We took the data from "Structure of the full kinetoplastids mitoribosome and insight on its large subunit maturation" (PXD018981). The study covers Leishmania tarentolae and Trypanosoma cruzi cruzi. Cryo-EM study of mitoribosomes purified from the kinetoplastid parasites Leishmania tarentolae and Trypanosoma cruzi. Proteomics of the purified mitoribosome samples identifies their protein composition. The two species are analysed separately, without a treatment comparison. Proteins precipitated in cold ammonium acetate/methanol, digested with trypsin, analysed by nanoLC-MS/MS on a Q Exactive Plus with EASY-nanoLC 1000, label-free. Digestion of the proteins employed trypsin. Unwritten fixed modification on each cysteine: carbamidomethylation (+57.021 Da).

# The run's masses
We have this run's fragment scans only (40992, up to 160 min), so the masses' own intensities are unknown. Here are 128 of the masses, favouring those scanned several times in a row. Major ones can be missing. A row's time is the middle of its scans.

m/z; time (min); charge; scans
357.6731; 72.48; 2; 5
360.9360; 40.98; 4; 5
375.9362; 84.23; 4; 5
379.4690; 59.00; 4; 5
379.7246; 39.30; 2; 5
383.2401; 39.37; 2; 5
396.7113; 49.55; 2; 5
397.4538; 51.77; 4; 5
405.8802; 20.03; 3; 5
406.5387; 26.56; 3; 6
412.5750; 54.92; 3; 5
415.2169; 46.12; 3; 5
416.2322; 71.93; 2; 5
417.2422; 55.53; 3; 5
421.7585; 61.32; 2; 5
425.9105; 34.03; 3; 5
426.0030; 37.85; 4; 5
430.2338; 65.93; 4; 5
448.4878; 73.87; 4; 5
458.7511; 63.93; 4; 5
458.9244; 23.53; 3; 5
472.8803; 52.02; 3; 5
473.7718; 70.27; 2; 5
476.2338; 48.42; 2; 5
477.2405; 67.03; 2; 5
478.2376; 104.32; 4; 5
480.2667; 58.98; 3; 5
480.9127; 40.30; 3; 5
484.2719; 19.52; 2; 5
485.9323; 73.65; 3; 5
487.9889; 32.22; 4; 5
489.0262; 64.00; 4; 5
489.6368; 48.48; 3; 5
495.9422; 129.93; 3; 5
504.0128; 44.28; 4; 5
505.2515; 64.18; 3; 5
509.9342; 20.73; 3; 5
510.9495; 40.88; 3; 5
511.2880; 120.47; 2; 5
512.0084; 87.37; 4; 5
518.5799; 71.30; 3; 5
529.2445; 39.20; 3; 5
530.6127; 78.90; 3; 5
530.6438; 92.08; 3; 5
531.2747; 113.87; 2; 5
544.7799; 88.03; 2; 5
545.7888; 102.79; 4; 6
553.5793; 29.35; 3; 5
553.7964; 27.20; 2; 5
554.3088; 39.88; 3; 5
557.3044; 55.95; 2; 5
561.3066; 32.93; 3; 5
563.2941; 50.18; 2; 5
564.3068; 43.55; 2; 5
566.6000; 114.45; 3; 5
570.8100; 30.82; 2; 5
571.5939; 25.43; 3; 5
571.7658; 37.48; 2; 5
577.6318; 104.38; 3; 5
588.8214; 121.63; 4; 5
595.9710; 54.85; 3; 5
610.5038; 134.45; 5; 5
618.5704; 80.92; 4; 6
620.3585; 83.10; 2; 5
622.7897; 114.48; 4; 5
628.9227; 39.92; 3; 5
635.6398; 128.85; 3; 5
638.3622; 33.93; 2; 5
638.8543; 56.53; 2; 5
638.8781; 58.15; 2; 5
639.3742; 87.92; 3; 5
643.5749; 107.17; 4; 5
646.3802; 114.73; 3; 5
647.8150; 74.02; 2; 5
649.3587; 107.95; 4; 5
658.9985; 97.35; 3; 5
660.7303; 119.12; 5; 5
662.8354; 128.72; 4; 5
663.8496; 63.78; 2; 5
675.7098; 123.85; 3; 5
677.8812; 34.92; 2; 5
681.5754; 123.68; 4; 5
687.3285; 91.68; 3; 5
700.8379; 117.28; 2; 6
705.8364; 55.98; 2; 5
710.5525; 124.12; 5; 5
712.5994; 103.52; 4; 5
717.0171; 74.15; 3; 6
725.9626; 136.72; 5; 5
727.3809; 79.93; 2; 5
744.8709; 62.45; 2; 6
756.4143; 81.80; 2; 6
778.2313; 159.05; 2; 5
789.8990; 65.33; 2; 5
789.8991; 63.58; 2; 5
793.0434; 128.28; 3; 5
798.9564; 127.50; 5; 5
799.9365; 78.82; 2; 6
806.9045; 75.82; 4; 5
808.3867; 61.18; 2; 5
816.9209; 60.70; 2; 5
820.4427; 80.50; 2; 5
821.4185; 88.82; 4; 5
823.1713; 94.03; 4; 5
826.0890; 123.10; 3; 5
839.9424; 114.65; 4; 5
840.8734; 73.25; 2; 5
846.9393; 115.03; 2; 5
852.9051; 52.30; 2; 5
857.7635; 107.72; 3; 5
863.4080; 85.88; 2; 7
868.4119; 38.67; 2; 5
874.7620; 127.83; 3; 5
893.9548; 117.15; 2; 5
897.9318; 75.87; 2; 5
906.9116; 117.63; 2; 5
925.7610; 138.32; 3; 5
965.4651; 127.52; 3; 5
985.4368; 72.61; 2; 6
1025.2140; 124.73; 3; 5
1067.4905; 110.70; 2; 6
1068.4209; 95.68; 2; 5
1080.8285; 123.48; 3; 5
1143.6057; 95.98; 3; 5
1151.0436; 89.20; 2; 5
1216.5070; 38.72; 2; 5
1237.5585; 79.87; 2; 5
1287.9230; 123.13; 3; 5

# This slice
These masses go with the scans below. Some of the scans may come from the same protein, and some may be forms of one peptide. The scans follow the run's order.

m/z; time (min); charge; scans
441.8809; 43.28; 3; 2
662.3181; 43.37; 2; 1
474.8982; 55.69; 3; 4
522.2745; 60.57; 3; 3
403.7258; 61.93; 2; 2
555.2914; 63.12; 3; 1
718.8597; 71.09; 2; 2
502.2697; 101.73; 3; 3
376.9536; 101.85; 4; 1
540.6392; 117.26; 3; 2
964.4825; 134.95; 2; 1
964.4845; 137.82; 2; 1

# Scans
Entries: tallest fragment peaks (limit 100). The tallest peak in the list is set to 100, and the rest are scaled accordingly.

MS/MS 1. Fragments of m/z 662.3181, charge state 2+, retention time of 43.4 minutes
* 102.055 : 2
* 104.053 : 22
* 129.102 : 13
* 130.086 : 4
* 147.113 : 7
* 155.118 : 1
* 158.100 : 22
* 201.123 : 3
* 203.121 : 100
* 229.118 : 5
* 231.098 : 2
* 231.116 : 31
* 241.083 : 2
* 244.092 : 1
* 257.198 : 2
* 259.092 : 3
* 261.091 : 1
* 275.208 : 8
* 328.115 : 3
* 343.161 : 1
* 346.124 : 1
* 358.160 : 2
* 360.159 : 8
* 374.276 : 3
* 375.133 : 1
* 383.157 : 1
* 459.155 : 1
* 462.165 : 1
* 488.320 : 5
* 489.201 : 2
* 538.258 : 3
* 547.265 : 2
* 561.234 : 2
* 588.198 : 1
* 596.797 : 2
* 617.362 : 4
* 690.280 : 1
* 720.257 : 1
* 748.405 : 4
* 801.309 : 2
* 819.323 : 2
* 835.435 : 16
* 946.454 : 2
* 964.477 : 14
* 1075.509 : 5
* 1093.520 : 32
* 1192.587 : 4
Likeliest peptide: MVEESMENVKK (confidence 0.99)
Peaks accounted for: 102.055: Imm-E, 104.053: Imm-M, 129.102: y1-H2O, 130.086: y1-NH3, 147.113: y1, 201.123: internal VE-CO, 203.121: a2, 229.118: internal VE, 231.098: internal EE-CO, 231.116: b2, 241.083: internal EE-H2O, 244.092: internal EN, 257.198: y2-H2O, 259.092: internal EE, 261.091: internal ME, 275.208: y2, 328.115: internal EES-H2O, 343.161: internal ENV, 346.124: internal EES, 358.160: internal VEE, 360.159: b3, 374.276: y3, 375.133: internal MEN, 462.165: internal SMEN, 488.320: y4, 489.201: b4, 538.258: y9-H2O 2+, 547.265: y9 2+, 596.797: y10 2+, 617.362: y5, 748.405: y6, 835.435: y7, 964.477: y8, 1075.509: y9-H2O, 1093.520: y9, 1192.587: y10

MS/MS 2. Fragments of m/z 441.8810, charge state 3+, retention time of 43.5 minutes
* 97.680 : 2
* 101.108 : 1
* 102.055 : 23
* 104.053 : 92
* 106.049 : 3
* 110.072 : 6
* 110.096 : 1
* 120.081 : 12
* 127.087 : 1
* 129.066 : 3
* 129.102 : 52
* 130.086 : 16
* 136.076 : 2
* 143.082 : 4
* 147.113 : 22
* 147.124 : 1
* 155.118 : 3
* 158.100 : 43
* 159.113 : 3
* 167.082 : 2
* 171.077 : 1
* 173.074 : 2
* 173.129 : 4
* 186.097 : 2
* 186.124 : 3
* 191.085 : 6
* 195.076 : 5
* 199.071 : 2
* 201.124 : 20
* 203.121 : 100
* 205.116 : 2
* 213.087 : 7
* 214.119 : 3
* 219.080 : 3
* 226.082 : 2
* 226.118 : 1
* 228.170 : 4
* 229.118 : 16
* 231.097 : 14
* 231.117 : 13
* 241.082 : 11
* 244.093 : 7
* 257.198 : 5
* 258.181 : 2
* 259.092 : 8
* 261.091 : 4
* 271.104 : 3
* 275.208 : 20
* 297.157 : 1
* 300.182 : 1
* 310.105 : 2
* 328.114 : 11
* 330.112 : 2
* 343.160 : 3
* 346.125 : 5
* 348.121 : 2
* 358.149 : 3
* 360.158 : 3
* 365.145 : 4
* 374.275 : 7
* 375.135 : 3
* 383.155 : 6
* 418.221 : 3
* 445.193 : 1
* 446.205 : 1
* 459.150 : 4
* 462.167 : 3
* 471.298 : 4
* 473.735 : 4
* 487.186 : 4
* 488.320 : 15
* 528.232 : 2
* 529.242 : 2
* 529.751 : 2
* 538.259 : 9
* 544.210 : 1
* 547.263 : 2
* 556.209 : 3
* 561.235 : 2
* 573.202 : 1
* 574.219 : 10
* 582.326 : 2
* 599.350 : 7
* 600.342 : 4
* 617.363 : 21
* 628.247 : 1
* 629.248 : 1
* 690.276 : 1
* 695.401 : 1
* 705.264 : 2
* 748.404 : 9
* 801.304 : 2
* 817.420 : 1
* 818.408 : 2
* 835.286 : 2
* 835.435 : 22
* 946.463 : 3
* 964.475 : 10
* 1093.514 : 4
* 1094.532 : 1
The same neutral mass as scan 1, at another charge and at about the same time. Shared peaks include that scan's y3, y4, y5, y6, y7, y8, y9 and y9 2+.
Likeliest peptide: MVEESMENVKK (confidence 0.99)
Peaks accounted for: 101.108: Imm-K, 102.055: Imm-E, 104.053: Imm-M, 129.102: y1-H2O, 130.086: y1-NH3, 147.113: y1, 186.124: internal NV-CO, 191.085: internal SM-CO, 201.124: internal VE-CO, 203.121: a2, 214.119: internal NV, 219.080: internal SM, 226.082: internal EN-H2O, 228.170: internal VK, 229.118: internal VE, 231.097: internal EE-CO, 231.117: b2, 241.082: internal EE-H2O, 244.093: internal EN, 257.198: y2-H2O, 258.181: y2-NH3, 259.092: internal EE, 261.091: internal ME, 275.208: y2, 300.182: y5-H2O 2+, 328.114: internal EES-H2O, 330.112: internal ESM-H2O, 343.160: internal ENV, 346.125: internal EES, 348.121: internal ESM, 360.158: b3, 374.275: y3, 375.135: internal MEN, 418.221: y7 2+, 445.193: internal VEES, 462.167: internal SMEN, 471.298: y4-NH3, 473.735: y8-H2O 2+, 488.320: y4, 538.259: y9-H2O 2+, 547.263: y9 2+, 599.350: y5-H2O, 600.342: y5-NH3, 617.363: y5, 748.404: y6, 817.420: y7-H2O, 818.408: y7-NH3, 835.435: y7, 946.463: y8-H2O, 964.475: y8, 1093.514: y9

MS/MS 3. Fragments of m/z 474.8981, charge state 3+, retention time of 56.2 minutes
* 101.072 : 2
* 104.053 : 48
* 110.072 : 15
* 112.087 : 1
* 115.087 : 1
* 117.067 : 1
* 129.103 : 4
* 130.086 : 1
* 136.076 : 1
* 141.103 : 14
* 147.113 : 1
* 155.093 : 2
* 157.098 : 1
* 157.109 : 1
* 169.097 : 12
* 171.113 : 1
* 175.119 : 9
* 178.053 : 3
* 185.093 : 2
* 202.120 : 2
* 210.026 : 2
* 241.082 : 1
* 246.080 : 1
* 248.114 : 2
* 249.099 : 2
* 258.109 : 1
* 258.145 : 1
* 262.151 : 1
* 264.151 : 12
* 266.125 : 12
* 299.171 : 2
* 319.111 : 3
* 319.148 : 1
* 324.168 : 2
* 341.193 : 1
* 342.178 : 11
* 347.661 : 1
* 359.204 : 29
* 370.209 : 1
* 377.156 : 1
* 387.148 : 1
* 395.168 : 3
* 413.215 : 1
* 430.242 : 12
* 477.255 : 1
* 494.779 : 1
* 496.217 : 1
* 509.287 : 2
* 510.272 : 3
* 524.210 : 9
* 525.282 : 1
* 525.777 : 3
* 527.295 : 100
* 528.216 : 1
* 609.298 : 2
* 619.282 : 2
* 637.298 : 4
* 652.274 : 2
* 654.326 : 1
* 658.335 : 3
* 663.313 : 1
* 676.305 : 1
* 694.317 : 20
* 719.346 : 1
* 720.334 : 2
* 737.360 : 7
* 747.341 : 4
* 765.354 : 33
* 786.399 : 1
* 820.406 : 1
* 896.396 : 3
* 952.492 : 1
Likeliest peptide: HQEELGAMPAPSR (confidence 0.99)
Peaks accounted for: 101.072: Imm-Q, 104.053: Imm-M, 110.072: Imm-H, 112.087: Imm-R-NH3, 141.103: internal PA-CO, 157.098: internal PS-CO, 157.109: y1-H2O, 169.097: internal PA, 171.113: internal LG, 175.119: y1, 185.093: internal PS, 248.114: b2-H2O, 249.099: b2-NH3, 258.109: internal QE, 262.151: y2, 264.151: y5 2+, 266.125: b2, 319.148: b5 2+, 341.193: y3-H2O, 342.178: y3-NH3, 347.661: b6 2+, 359.204: y3, 377.156: b3-H2O, 395.168: b3, 413.215: y4-NH3, 430.242: y4, 496.217: a4, 509.287: y5-H2O, 510.272: y5-NH3, 524.210: b4, 527.295: y5, 609.298: a5, 619.282: b5-H2O, 637.298: b5, 658.335: y6, 676.305: b6-H2O, 694.317: b6, 737.360: a7, 747.341: b7-H2O, 765.354: b7, 786.399: y8, 896.396: b8

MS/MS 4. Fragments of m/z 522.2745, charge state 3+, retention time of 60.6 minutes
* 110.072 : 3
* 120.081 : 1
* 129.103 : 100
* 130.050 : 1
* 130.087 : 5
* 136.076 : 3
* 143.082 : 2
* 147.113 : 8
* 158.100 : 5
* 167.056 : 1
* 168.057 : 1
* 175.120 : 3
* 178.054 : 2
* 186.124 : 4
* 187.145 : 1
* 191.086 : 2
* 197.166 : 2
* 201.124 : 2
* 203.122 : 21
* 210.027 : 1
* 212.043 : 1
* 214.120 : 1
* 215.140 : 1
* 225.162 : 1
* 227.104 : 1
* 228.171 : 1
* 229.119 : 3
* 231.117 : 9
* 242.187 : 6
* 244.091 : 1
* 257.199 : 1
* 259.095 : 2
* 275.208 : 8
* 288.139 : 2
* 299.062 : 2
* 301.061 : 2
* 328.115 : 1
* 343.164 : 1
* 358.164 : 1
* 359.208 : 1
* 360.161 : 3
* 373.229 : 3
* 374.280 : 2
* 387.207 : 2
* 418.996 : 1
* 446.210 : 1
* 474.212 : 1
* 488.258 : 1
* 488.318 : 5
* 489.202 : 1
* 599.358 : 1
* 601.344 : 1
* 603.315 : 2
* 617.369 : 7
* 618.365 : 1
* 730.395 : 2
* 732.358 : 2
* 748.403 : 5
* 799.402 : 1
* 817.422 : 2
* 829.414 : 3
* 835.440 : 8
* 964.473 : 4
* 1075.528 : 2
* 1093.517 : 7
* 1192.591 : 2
Relative to scan 1, the neutral mass is about 241.18 Da heavier. Shared peaks include that scan's y3, y4, y5, y6, y7, y8, y9 and y10. Shifted by that mass: scan 1's b3 to 601.344 (b5 here), b4 to 730.395 (b6 here).
Likeliest peptide: LKMVEESMENVKK (confidence 0.99)
Peaks accounted for: 129.103: y1-H2O, 130.087: y1-NH3, 147.113: y1, 225.162: b2-NH3, 242.187: b2, 257.199: y2-H2O, 275.208: y2, 343.164: internal ENV, 358.164: internal VEE, 360.161: internal MVE, 373.229: b3, 374.280: y3, 488.258: internal KMVE, 488.318: y4, 489.202: internal MVEE, 599.358: y5-H2O, 601.344: b5, 617.369: y5, 730.395: b6, 748.403: y6, 799.402: b7-H2O, 817.422: b7, 835.440: y7, 964.473: y8, 1075.528: y9-H2O, 1093.517: y9, 1192.591: y10

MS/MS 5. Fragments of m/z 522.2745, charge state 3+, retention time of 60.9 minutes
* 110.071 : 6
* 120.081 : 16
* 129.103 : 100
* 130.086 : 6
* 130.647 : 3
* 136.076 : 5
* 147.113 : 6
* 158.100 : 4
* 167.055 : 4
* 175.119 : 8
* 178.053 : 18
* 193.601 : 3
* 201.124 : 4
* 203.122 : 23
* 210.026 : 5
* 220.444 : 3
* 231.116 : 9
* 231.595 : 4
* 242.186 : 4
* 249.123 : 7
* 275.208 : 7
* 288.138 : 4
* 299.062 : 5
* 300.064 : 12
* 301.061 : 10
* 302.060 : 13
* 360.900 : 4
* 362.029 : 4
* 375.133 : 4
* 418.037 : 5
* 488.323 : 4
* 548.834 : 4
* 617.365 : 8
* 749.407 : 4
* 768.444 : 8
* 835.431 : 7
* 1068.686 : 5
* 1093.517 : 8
The same precursor as scan 4 and at about the same time. Recurring here: scan 4's b2, y1, y2, y4, y5, y7 and y9.
Likeliest peptide: LKMVEESMENVKK (confidence 0.90)
Peaks accounted for: 129.103: y1-H2O, 130.086: y1-NH3, 147.113: y1, 242.186: b2, 275.208: y2, 488.323: y4, 617.365: y5, 835.431: y7, 1093.517: y9

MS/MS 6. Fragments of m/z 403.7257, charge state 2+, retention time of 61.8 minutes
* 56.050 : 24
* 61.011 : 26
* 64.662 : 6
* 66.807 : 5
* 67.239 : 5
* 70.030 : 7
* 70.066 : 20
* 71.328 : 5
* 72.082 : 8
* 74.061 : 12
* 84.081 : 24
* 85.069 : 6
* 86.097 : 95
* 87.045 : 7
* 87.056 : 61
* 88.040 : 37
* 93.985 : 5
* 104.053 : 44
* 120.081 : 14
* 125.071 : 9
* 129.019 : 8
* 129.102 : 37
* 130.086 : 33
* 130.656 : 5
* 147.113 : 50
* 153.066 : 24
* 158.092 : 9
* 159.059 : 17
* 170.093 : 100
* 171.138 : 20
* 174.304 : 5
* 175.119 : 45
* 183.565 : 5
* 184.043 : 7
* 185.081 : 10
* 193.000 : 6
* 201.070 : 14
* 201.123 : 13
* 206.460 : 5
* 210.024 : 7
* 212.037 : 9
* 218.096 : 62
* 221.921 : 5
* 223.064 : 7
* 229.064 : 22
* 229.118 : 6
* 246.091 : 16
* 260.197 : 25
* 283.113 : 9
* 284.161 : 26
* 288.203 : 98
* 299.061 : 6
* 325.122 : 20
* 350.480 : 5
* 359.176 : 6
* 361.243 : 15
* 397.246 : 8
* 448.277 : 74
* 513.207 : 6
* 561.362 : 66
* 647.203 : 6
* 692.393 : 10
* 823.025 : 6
Likeliest peptide: NMLSTIK (confidence 0.99)
Peaks accounted for: 74.061: Imm-T, 84.081: Imm-K-NH3, 86.097: Imm-L/I, 87.056: a1, 104.053: Imm-M, 129.102: y1-H2O, 130.086: y1-NH3, 147.113: y1, 201.123: internal LS, 218.096: a2, 229.064: b2-NH3, 246.091: b2, 260.197: y2, 359.176: b3, 361.243: y3, 448.277: y4, 561.362: y5

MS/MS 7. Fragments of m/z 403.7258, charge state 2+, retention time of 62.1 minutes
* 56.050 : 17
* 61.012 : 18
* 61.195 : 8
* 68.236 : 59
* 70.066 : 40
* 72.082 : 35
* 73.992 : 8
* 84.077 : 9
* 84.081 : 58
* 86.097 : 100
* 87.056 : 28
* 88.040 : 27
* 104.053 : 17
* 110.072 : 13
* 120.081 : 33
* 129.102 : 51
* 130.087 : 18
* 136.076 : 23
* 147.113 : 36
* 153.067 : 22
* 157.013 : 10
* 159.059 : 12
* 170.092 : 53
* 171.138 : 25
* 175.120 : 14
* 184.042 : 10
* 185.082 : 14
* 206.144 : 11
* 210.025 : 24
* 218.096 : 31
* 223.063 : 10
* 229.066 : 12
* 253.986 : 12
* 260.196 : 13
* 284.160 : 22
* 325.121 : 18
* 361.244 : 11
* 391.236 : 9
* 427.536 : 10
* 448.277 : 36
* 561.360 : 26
The same precursor as scan 6 and at about the same time. The peaks in common include that scan's y1, y2, y3, y4 and y5.
Likeliest peptide: NMLSTIK (confidence 0.98)
Peaks accounted for: 84.081: Imm-K-NH3, 86.097: Imm-L/I, 87.056: a1, 104.053: Imm-M, 129.102: y1-H2O, 130.087: y1-NH3, 147.113: y1, 218.096: a2, 229.066: b2-NH3, 260.196: y2, 361.244: y3, 448.277: y4, 561.360: y5

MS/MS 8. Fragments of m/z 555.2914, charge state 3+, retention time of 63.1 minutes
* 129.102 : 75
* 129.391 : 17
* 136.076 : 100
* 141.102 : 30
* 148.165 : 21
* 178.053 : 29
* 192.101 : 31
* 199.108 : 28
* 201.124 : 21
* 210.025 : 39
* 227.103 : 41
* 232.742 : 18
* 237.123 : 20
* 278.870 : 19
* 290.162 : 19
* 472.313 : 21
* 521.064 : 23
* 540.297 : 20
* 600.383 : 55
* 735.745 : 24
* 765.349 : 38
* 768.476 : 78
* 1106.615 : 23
Against scan 3, this peptide measures about 241.18 Da heavier. Shared peaks include that scan's b7. Moved by the same mass: scan 3's y3 to 600.383 (y5 here), y5 to 768.476 (y7 here).
Likeliest peptide: HQEELGAMPAPSRLK (confidence 0.60)
Peaks accounted for: 129.102: y1-H2O, 600.383: y5, 765.349: b7, 768.476: y7

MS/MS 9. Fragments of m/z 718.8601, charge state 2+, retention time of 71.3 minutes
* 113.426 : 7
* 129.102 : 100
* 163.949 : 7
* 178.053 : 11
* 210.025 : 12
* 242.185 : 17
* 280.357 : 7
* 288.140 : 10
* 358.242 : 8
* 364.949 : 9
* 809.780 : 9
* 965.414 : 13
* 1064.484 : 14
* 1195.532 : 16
Compared with scan 4, this peptide measures about 128.10 Da lighter. Recurring here: that scan's b2. Shifted by that mass: scan 4's y9 to 965.414 (y8 here), y10 to 1064.484 (y9 here).
Likeliest peptide: LKMVEESMENVK (confidence 0.90)
Peaks accounted for: 129.102: y1-H2O, 242.185: b2, 965.414: y8, 1064.484: y9, 1195.532: y10

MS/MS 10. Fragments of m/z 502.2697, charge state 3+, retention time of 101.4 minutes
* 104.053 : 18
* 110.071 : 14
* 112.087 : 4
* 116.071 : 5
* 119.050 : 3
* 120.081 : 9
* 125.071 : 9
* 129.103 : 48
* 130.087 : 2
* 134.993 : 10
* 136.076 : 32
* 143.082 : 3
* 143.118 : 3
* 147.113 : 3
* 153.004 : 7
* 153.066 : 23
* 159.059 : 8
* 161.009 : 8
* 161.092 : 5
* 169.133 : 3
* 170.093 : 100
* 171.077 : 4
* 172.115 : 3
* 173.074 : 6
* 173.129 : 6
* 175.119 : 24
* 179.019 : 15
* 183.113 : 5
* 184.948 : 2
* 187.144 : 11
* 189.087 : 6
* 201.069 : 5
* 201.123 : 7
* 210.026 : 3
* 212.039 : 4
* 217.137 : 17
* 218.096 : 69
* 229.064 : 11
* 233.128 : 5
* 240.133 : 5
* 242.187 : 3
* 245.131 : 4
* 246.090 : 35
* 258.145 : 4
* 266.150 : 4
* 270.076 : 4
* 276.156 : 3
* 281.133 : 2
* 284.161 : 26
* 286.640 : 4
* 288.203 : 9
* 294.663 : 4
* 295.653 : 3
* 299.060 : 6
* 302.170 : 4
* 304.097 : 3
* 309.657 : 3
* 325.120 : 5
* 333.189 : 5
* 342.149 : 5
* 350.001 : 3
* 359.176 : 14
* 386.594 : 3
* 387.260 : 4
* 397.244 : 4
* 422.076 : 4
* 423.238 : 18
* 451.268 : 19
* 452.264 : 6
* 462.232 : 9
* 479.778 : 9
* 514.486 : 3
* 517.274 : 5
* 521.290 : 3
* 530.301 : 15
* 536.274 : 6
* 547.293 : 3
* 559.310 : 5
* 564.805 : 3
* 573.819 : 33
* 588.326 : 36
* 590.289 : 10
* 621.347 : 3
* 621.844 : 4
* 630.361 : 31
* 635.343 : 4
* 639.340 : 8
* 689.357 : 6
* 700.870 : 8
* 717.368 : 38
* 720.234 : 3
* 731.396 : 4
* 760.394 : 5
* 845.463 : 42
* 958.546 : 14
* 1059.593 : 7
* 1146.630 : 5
Relative to scan 7, this peptide measures about 698.35 Da heavier. Moved by the same mass: that scan's y1 to 845.463 (y6 here), y2 to 958.546 (y7 here), y3 to 1059.593 (y8 here), y4 to 1146.630 (y9 here).
Likeliest peptide: NMLSTIKEHYLR (confidence 0.99)
Peaks accounted for: 104.053: Imm-M, 110.071: Imm-H, 112.087: Imm-R-NH3, 136.076: Imm-Y, 161.092: internal ST-CO, 171.077: internal ST-H2O, 173.129: internal LS-CO, 175.119: y1, 183.113: internal LS-H2O, 189.087: internal ST, 201.123: internal LS, 217.137: internal ML-CO, 218.096: a2, 229.064: b2-NH3, 240.133: internal KE-H2O, 242.187: internal IK, 245.131: internal ML, 246.090: b2, 258.145: internal KE, 284.161: internal LST-H2O, 288.203: y2, 294.663: y4 2+, 302.170: internal LST, 342.149: b3-NH3, 359.176: b3, 423.238: y6 2+, 451.268: y3, 479.778: y7 2+, 521.290: y8-H2O 2+, 530.301: y8 2+, 564.805: y9-H2O 2+, 573.819: y9 2+, 588.326: y4, 621.347: y10-H2O 2+, 621.844: y10-NH3 2+, 630.361: y10 2+, 717.368: y5, 845.463: y6, 958.546: y7, 1059.593: y8, 1146.630: y9

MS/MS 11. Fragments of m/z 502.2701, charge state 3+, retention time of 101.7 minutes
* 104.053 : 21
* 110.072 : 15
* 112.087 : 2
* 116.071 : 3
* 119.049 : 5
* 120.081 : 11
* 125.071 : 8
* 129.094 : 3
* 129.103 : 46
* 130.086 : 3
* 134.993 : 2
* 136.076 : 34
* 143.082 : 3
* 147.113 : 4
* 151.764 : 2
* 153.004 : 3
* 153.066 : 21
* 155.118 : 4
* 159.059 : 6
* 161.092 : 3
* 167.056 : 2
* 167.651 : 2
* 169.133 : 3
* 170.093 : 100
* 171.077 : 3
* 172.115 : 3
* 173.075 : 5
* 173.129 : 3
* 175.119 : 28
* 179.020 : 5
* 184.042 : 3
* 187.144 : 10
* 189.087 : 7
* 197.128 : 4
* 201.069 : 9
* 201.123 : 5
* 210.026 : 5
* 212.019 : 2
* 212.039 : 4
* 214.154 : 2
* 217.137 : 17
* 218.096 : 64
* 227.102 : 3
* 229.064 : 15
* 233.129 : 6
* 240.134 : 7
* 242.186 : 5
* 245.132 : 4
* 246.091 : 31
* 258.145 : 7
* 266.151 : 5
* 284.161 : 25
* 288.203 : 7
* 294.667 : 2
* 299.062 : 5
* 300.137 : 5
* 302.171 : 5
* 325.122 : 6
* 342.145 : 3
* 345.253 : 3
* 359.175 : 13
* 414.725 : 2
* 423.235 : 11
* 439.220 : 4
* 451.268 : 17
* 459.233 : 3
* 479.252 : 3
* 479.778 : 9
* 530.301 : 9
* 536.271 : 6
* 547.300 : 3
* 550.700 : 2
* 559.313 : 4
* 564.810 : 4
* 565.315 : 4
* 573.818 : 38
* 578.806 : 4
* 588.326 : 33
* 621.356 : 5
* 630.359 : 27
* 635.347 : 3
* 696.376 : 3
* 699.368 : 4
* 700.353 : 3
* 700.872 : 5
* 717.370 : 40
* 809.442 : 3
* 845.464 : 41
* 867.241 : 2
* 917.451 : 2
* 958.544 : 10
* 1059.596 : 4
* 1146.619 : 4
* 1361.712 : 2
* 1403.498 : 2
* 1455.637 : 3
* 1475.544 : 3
Same precursor as scan 10 and at about the same time. Recurring here: scan 10's y6 2+, y7, y7 2+, y8, y8 2+, y9, y9 2+ and y10 2+.
Likeliest peptide: NMLSTIKEHYLR (confidence 0.99)
Peaks accounted for: 104.053: Imm-M, 110.072: Imm-H, 112.087: Imm-R-NH3, 136.076: Imm-Y, 161.092: internal ST-CO, 171.077: internal ST-H2O, 173.129: internal LS-CO, 175.119: y1, 189.087: internal ST, 201.123: internal LS, 217.137: internal ML-CO, 218.096: a2, 229.064: b2-NH3, 240.134: internal KE-H2O, 242.186: internal IK, 245.132: internal ML, 246.091: b2, 258.145: internal KE, 284.161: internal LST-H2O, 288.203: y2, 294.667: y4 2+, 302.171: internal LST, 342.145: b3-NH3, 359.175: b3, 414.725: y6-NH3 2+, 423.235: y6 2+, 451.268: y3, 479.778: y7 2+, 530.301: y8 2+, 564.810: y9-H2O 2+, 565.315: y9-H2O 2+ 13C, 573.818: y9 2+, 588.326: y4, 621.356: y10-H2O 2+, 630.359: y10 2+, 717.370: y5, 845.464: y6, 958.544: y7, 1059.596: y8, 1146.619: y9

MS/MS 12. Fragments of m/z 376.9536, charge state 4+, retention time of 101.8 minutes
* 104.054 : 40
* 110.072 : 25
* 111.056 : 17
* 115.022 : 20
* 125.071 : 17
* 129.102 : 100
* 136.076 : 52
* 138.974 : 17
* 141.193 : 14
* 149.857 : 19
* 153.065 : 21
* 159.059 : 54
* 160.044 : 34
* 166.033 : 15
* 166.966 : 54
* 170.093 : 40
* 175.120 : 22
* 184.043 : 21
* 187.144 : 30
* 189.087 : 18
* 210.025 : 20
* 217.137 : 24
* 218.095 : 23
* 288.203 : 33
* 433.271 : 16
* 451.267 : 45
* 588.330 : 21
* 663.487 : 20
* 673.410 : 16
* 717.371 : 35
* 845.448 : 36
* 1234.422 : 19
Same neutral mass as scan 10, at another charge and at about the same time. The peaks in common include that scan's y1, y2, y3, y4 and y5.
Likeliest peptide: NMLSTIKEHYLR (confidence 0.99)
Peaks accounted for: 104.054: Imm-M, 110.072: Imm-H, 136.076: Imm-Y, 175.120: y1, 218.095: a2, 288.203: y2, 451.267: y3, 588.330: y4, 717.371: y5

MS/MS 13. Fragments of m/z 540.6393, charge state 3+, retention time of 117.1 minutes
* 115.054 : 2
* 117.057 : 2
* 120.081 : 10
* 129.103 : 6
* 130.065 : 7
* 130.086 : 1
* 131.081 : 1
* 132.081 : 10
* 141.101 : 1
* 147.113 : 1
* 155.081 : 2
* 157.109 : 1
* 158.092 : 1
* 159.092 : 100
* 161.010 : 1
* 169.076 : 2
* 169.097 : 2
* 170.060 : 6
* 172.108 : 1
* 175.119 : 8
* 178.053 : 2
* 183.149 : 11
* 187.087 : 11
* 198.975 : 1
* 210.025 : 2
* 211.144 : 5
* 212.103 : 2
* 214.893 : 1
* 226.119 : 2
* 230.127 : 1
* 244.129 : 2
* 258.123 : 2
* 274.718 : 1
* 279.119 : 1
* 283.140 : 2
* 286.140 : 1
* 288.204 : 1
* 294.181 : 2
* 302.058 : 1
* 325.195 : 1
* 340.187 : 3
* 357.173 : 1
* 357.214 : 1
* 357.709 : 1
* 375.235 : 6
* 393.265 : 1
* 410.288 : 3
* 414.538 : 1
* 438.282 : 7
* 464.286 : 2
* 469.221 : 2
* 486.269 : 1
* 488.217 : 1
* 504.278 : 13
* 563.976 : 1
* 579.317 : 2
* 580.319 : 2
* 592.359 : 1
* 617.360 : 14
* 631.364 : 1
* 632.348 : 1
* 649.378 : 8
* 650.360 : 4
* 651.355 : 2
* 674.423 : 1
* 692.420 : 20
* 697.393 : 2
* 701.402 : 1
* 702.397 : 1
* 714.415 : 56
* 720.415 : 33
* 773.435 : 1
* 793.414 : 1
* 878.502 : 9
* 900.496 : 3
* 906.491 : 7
Likeliest peptide: RPAIPGGAWPLESLR (confidence 0.99)
Peaks accounted for: 141.101: internal PA-CO, 155.081: internal PG, 157.109: y1-H2O, 158.092: y1-NH3, 159.092: Imm-W, 169.097: internal PA, 175.119: y1, 183.149: internal IP-CO, 211.144: internal IP, 212.103: internal PGG, 230.127: internal AW-CO, 244.129: y4-NH3 2+, 258.123: internal AW, 283.140: internal PGGA, 288.204: y2, 325.195: b3, 340.187: internal PLE, 357.709: y6 2+, 375.235: y3, 410.288: a4, 438.282: b4, 469.221: internal PGGAW, 486.269: y8 2+, 504.278: y4, 592.359: b6, 617.360: y5, 631.364: b7-H2O, 632.348: b7-NH3, 649.378: b7, 692.420: a8, 697.393: y6-NH3, 714.415: y6, 720.415: b8, 878.502: a9, 900.496: y7, 906.491: b9

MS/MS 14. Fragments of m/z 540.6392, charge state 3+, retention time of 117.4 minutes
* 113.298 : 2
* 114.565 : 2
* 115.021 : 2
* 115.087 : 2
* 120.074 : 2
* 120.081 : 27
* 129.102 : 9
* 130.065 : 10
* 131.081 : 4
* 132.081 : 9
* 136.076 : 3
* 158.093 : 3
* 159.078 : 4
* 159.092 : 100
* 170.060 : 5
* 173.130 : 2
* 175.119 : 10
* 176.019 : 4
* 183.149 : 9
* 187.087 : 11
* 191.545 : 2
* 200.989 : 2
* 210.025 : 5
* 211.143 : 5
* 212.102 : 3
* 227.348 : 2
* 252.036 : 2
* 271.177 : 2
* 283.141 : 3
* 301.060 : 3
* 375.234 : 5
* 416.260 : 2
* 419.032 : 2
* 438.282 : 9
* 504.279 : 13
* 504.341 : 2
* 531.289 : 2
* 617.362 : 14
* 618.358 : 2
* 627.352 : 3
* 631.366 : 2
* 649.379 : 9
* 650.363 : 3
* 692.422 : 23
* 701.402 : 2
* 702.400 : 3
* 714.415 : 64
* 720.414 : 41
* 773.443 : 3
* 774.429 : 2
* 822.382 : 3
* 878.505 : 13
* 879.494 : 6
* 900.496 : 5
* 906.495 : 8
The same precursor as scan 13 and at about the same time. The peaks in common include scan 13's b8, b9, y1, y3, y4, y5, y6 and y7.
Likeliest peptide: RPAIPGGAWPLESLR (confidence 0.99)
Peaks accounted for: 158.093: y1-NH3, 159.092: Imm-W, 175.119: y1, 183.149: internal IP-CO, 211.143: internal IP, 212.102: internal PGG, 271.177: y2-NH3, 283.141: internal PGGA, 375.234: y3, 438.282: b4, 504.279: y4, 617.362: y5, 631.366: b7-H2O, 649.379: b7, 692.422: a8, 702.400: b8-H2O, 714.415: y6, 720.414: b8, 878.505: a9, 900.496: y7, 906.495: b9

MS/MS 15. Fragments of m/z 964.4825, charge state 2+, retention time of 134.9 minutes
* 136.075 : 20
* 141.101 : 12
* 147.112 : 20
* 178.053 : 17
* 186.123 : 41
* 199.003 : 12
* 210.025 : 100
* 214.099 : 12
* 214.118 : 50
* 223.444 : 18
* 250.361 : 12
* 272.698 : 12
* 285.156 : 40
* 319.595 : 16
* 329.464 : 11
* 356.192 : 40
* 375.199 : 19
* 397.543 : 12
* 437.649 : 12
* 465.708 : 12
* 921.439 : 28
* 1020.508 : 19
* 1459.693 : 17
Likeliest peptide: NVAALYEFVDGNFLNNK (confidence 0.99)
Peaks accounted for: 136.075: Imm-Y, 147.112: y1, 186.123: a2, 214.118: b2, 285.156: b3, 356.192: b4, 375.199: y3, 921.439: y8, 1020.508: y9, 1459.693: y12

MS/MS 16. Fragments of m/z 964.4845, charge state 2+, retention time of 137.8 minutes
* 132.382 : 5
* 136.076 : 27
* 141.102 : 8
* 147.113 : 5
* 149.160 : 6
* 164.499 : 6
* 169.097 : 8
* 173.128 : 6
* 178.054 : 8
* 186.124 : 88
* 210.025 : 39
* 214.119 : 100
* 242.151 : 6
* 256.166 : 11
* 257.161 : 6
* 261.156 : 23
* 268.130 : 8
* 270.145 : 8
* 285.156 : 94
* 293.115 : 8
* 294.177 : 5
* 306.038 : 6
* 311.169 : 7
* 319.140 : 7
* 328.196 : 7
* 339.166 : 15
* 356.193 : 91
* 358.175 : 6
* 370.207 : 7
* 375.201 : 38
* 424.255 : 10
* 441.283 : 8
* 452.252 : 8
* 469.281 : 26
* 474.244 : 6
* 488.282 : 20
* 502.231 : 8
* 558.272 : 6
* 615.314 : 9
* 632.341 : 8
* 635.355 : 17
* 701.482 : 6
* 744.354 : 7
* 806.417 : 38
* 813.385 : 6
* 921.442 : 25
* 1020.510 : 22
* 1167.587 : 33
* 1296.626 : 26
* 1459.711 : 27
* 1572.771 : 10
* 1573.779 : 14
The same precursor as scan 15, but 3 min later. Shared peaks include that scan's b2, b3, b4, y1, y3, y8 and y9.
Likeliest peptide: NVAALYEFVDGNFLNNK (confidence 0.99)
Peaks accounted for: 136.076: Imm-Y, 147.113: y1, 186.124: a2, 214.119: b2, 242.151: internal VAA, 256.166: internal AAL, 257.161: a3, 261.156: y2, 268.130: b3-NH3, 285.156: b3, 293.115: internal YE, 319.140: internal GNF, 328.196: a4, 339.166: b4-NH3, 356.193: b4, 358.175: y3-NH3, 375.201: y3, 441.283: a5, 452.252: b5-NH3, 469.281: b5, 488.282: y4, 615.314: b6-NH3, 632.341: b6, 635.355: y5, 744.354: b7-NH3, 806.417: y7, 921.442: y8, 1020.510: y9, 1167.587: y10, 1296.626: y11, 1572.771: y13, 1573.779: y13 13C

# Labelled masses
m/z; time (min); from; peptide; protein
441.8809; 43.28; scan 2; MVEESMENVKK; Large ribosomal subunit protein uL29m (A0A640K7U3)
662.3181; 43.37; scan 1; MVEESMENVKK; Large ribosomal subunit protein uL29m (A0A640K7U3)
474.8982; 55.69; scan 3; HQEELGAMPAPSR; Large ribosomal subunit protein uL29m (A0A640K7U3)
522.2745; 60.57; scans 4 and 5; LKMVEESMENVKK; Large ribosomal subunit protein uL29m (A0A640K7U3)
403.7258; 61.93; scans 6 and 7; NMLSTIK; Large ribosomal subunit protein uL29m (A0A640K7U3)
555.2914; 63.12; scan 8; HQEELGAMPAPSRLK (uncertain); Large ribosomal subunit protein uL29m (A0A640K7U3), if the peptide is right
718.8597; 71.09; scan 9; LKMVEESMENVK; Large ribosomal subunit protein uL29m (A0A640K7U3)
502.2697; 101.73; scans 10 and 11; NMLSTIKEHYLR; Large ribosomal subunit protein uL29m (A0A640K7U3)
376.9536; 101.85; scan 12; NMLSTIKEHYLR; Large ribosomal subunit protein uL29m (A0A640K7U3)
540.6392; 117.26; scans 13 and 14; RPAIPGGAWPLESLR; Large ribosomal subunit protein uL29m (A0A640K7U3)
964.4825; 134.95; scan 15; NVAALYEFVDGNFLNNK; Large ribosomal subunit protein uL29m (A0A640K7U3)
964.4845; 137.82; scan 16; NVAALYEFVDGNFLNNK; Large ribosomal subunit protein uL29m (A0A640K7U3)

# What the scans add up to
- Scans 1, 2, 3, 4, 5, 6, 7, 9, 10, 11, 12, 13, 14, 15 and 16: 8 peptides of Large ribosomal subunit protein uL29m (LtaPh_0402500, A0A640K7U3). These scans cover residues 9-40 and 59-96 of its 480 residues. Scan 8 may belong here too.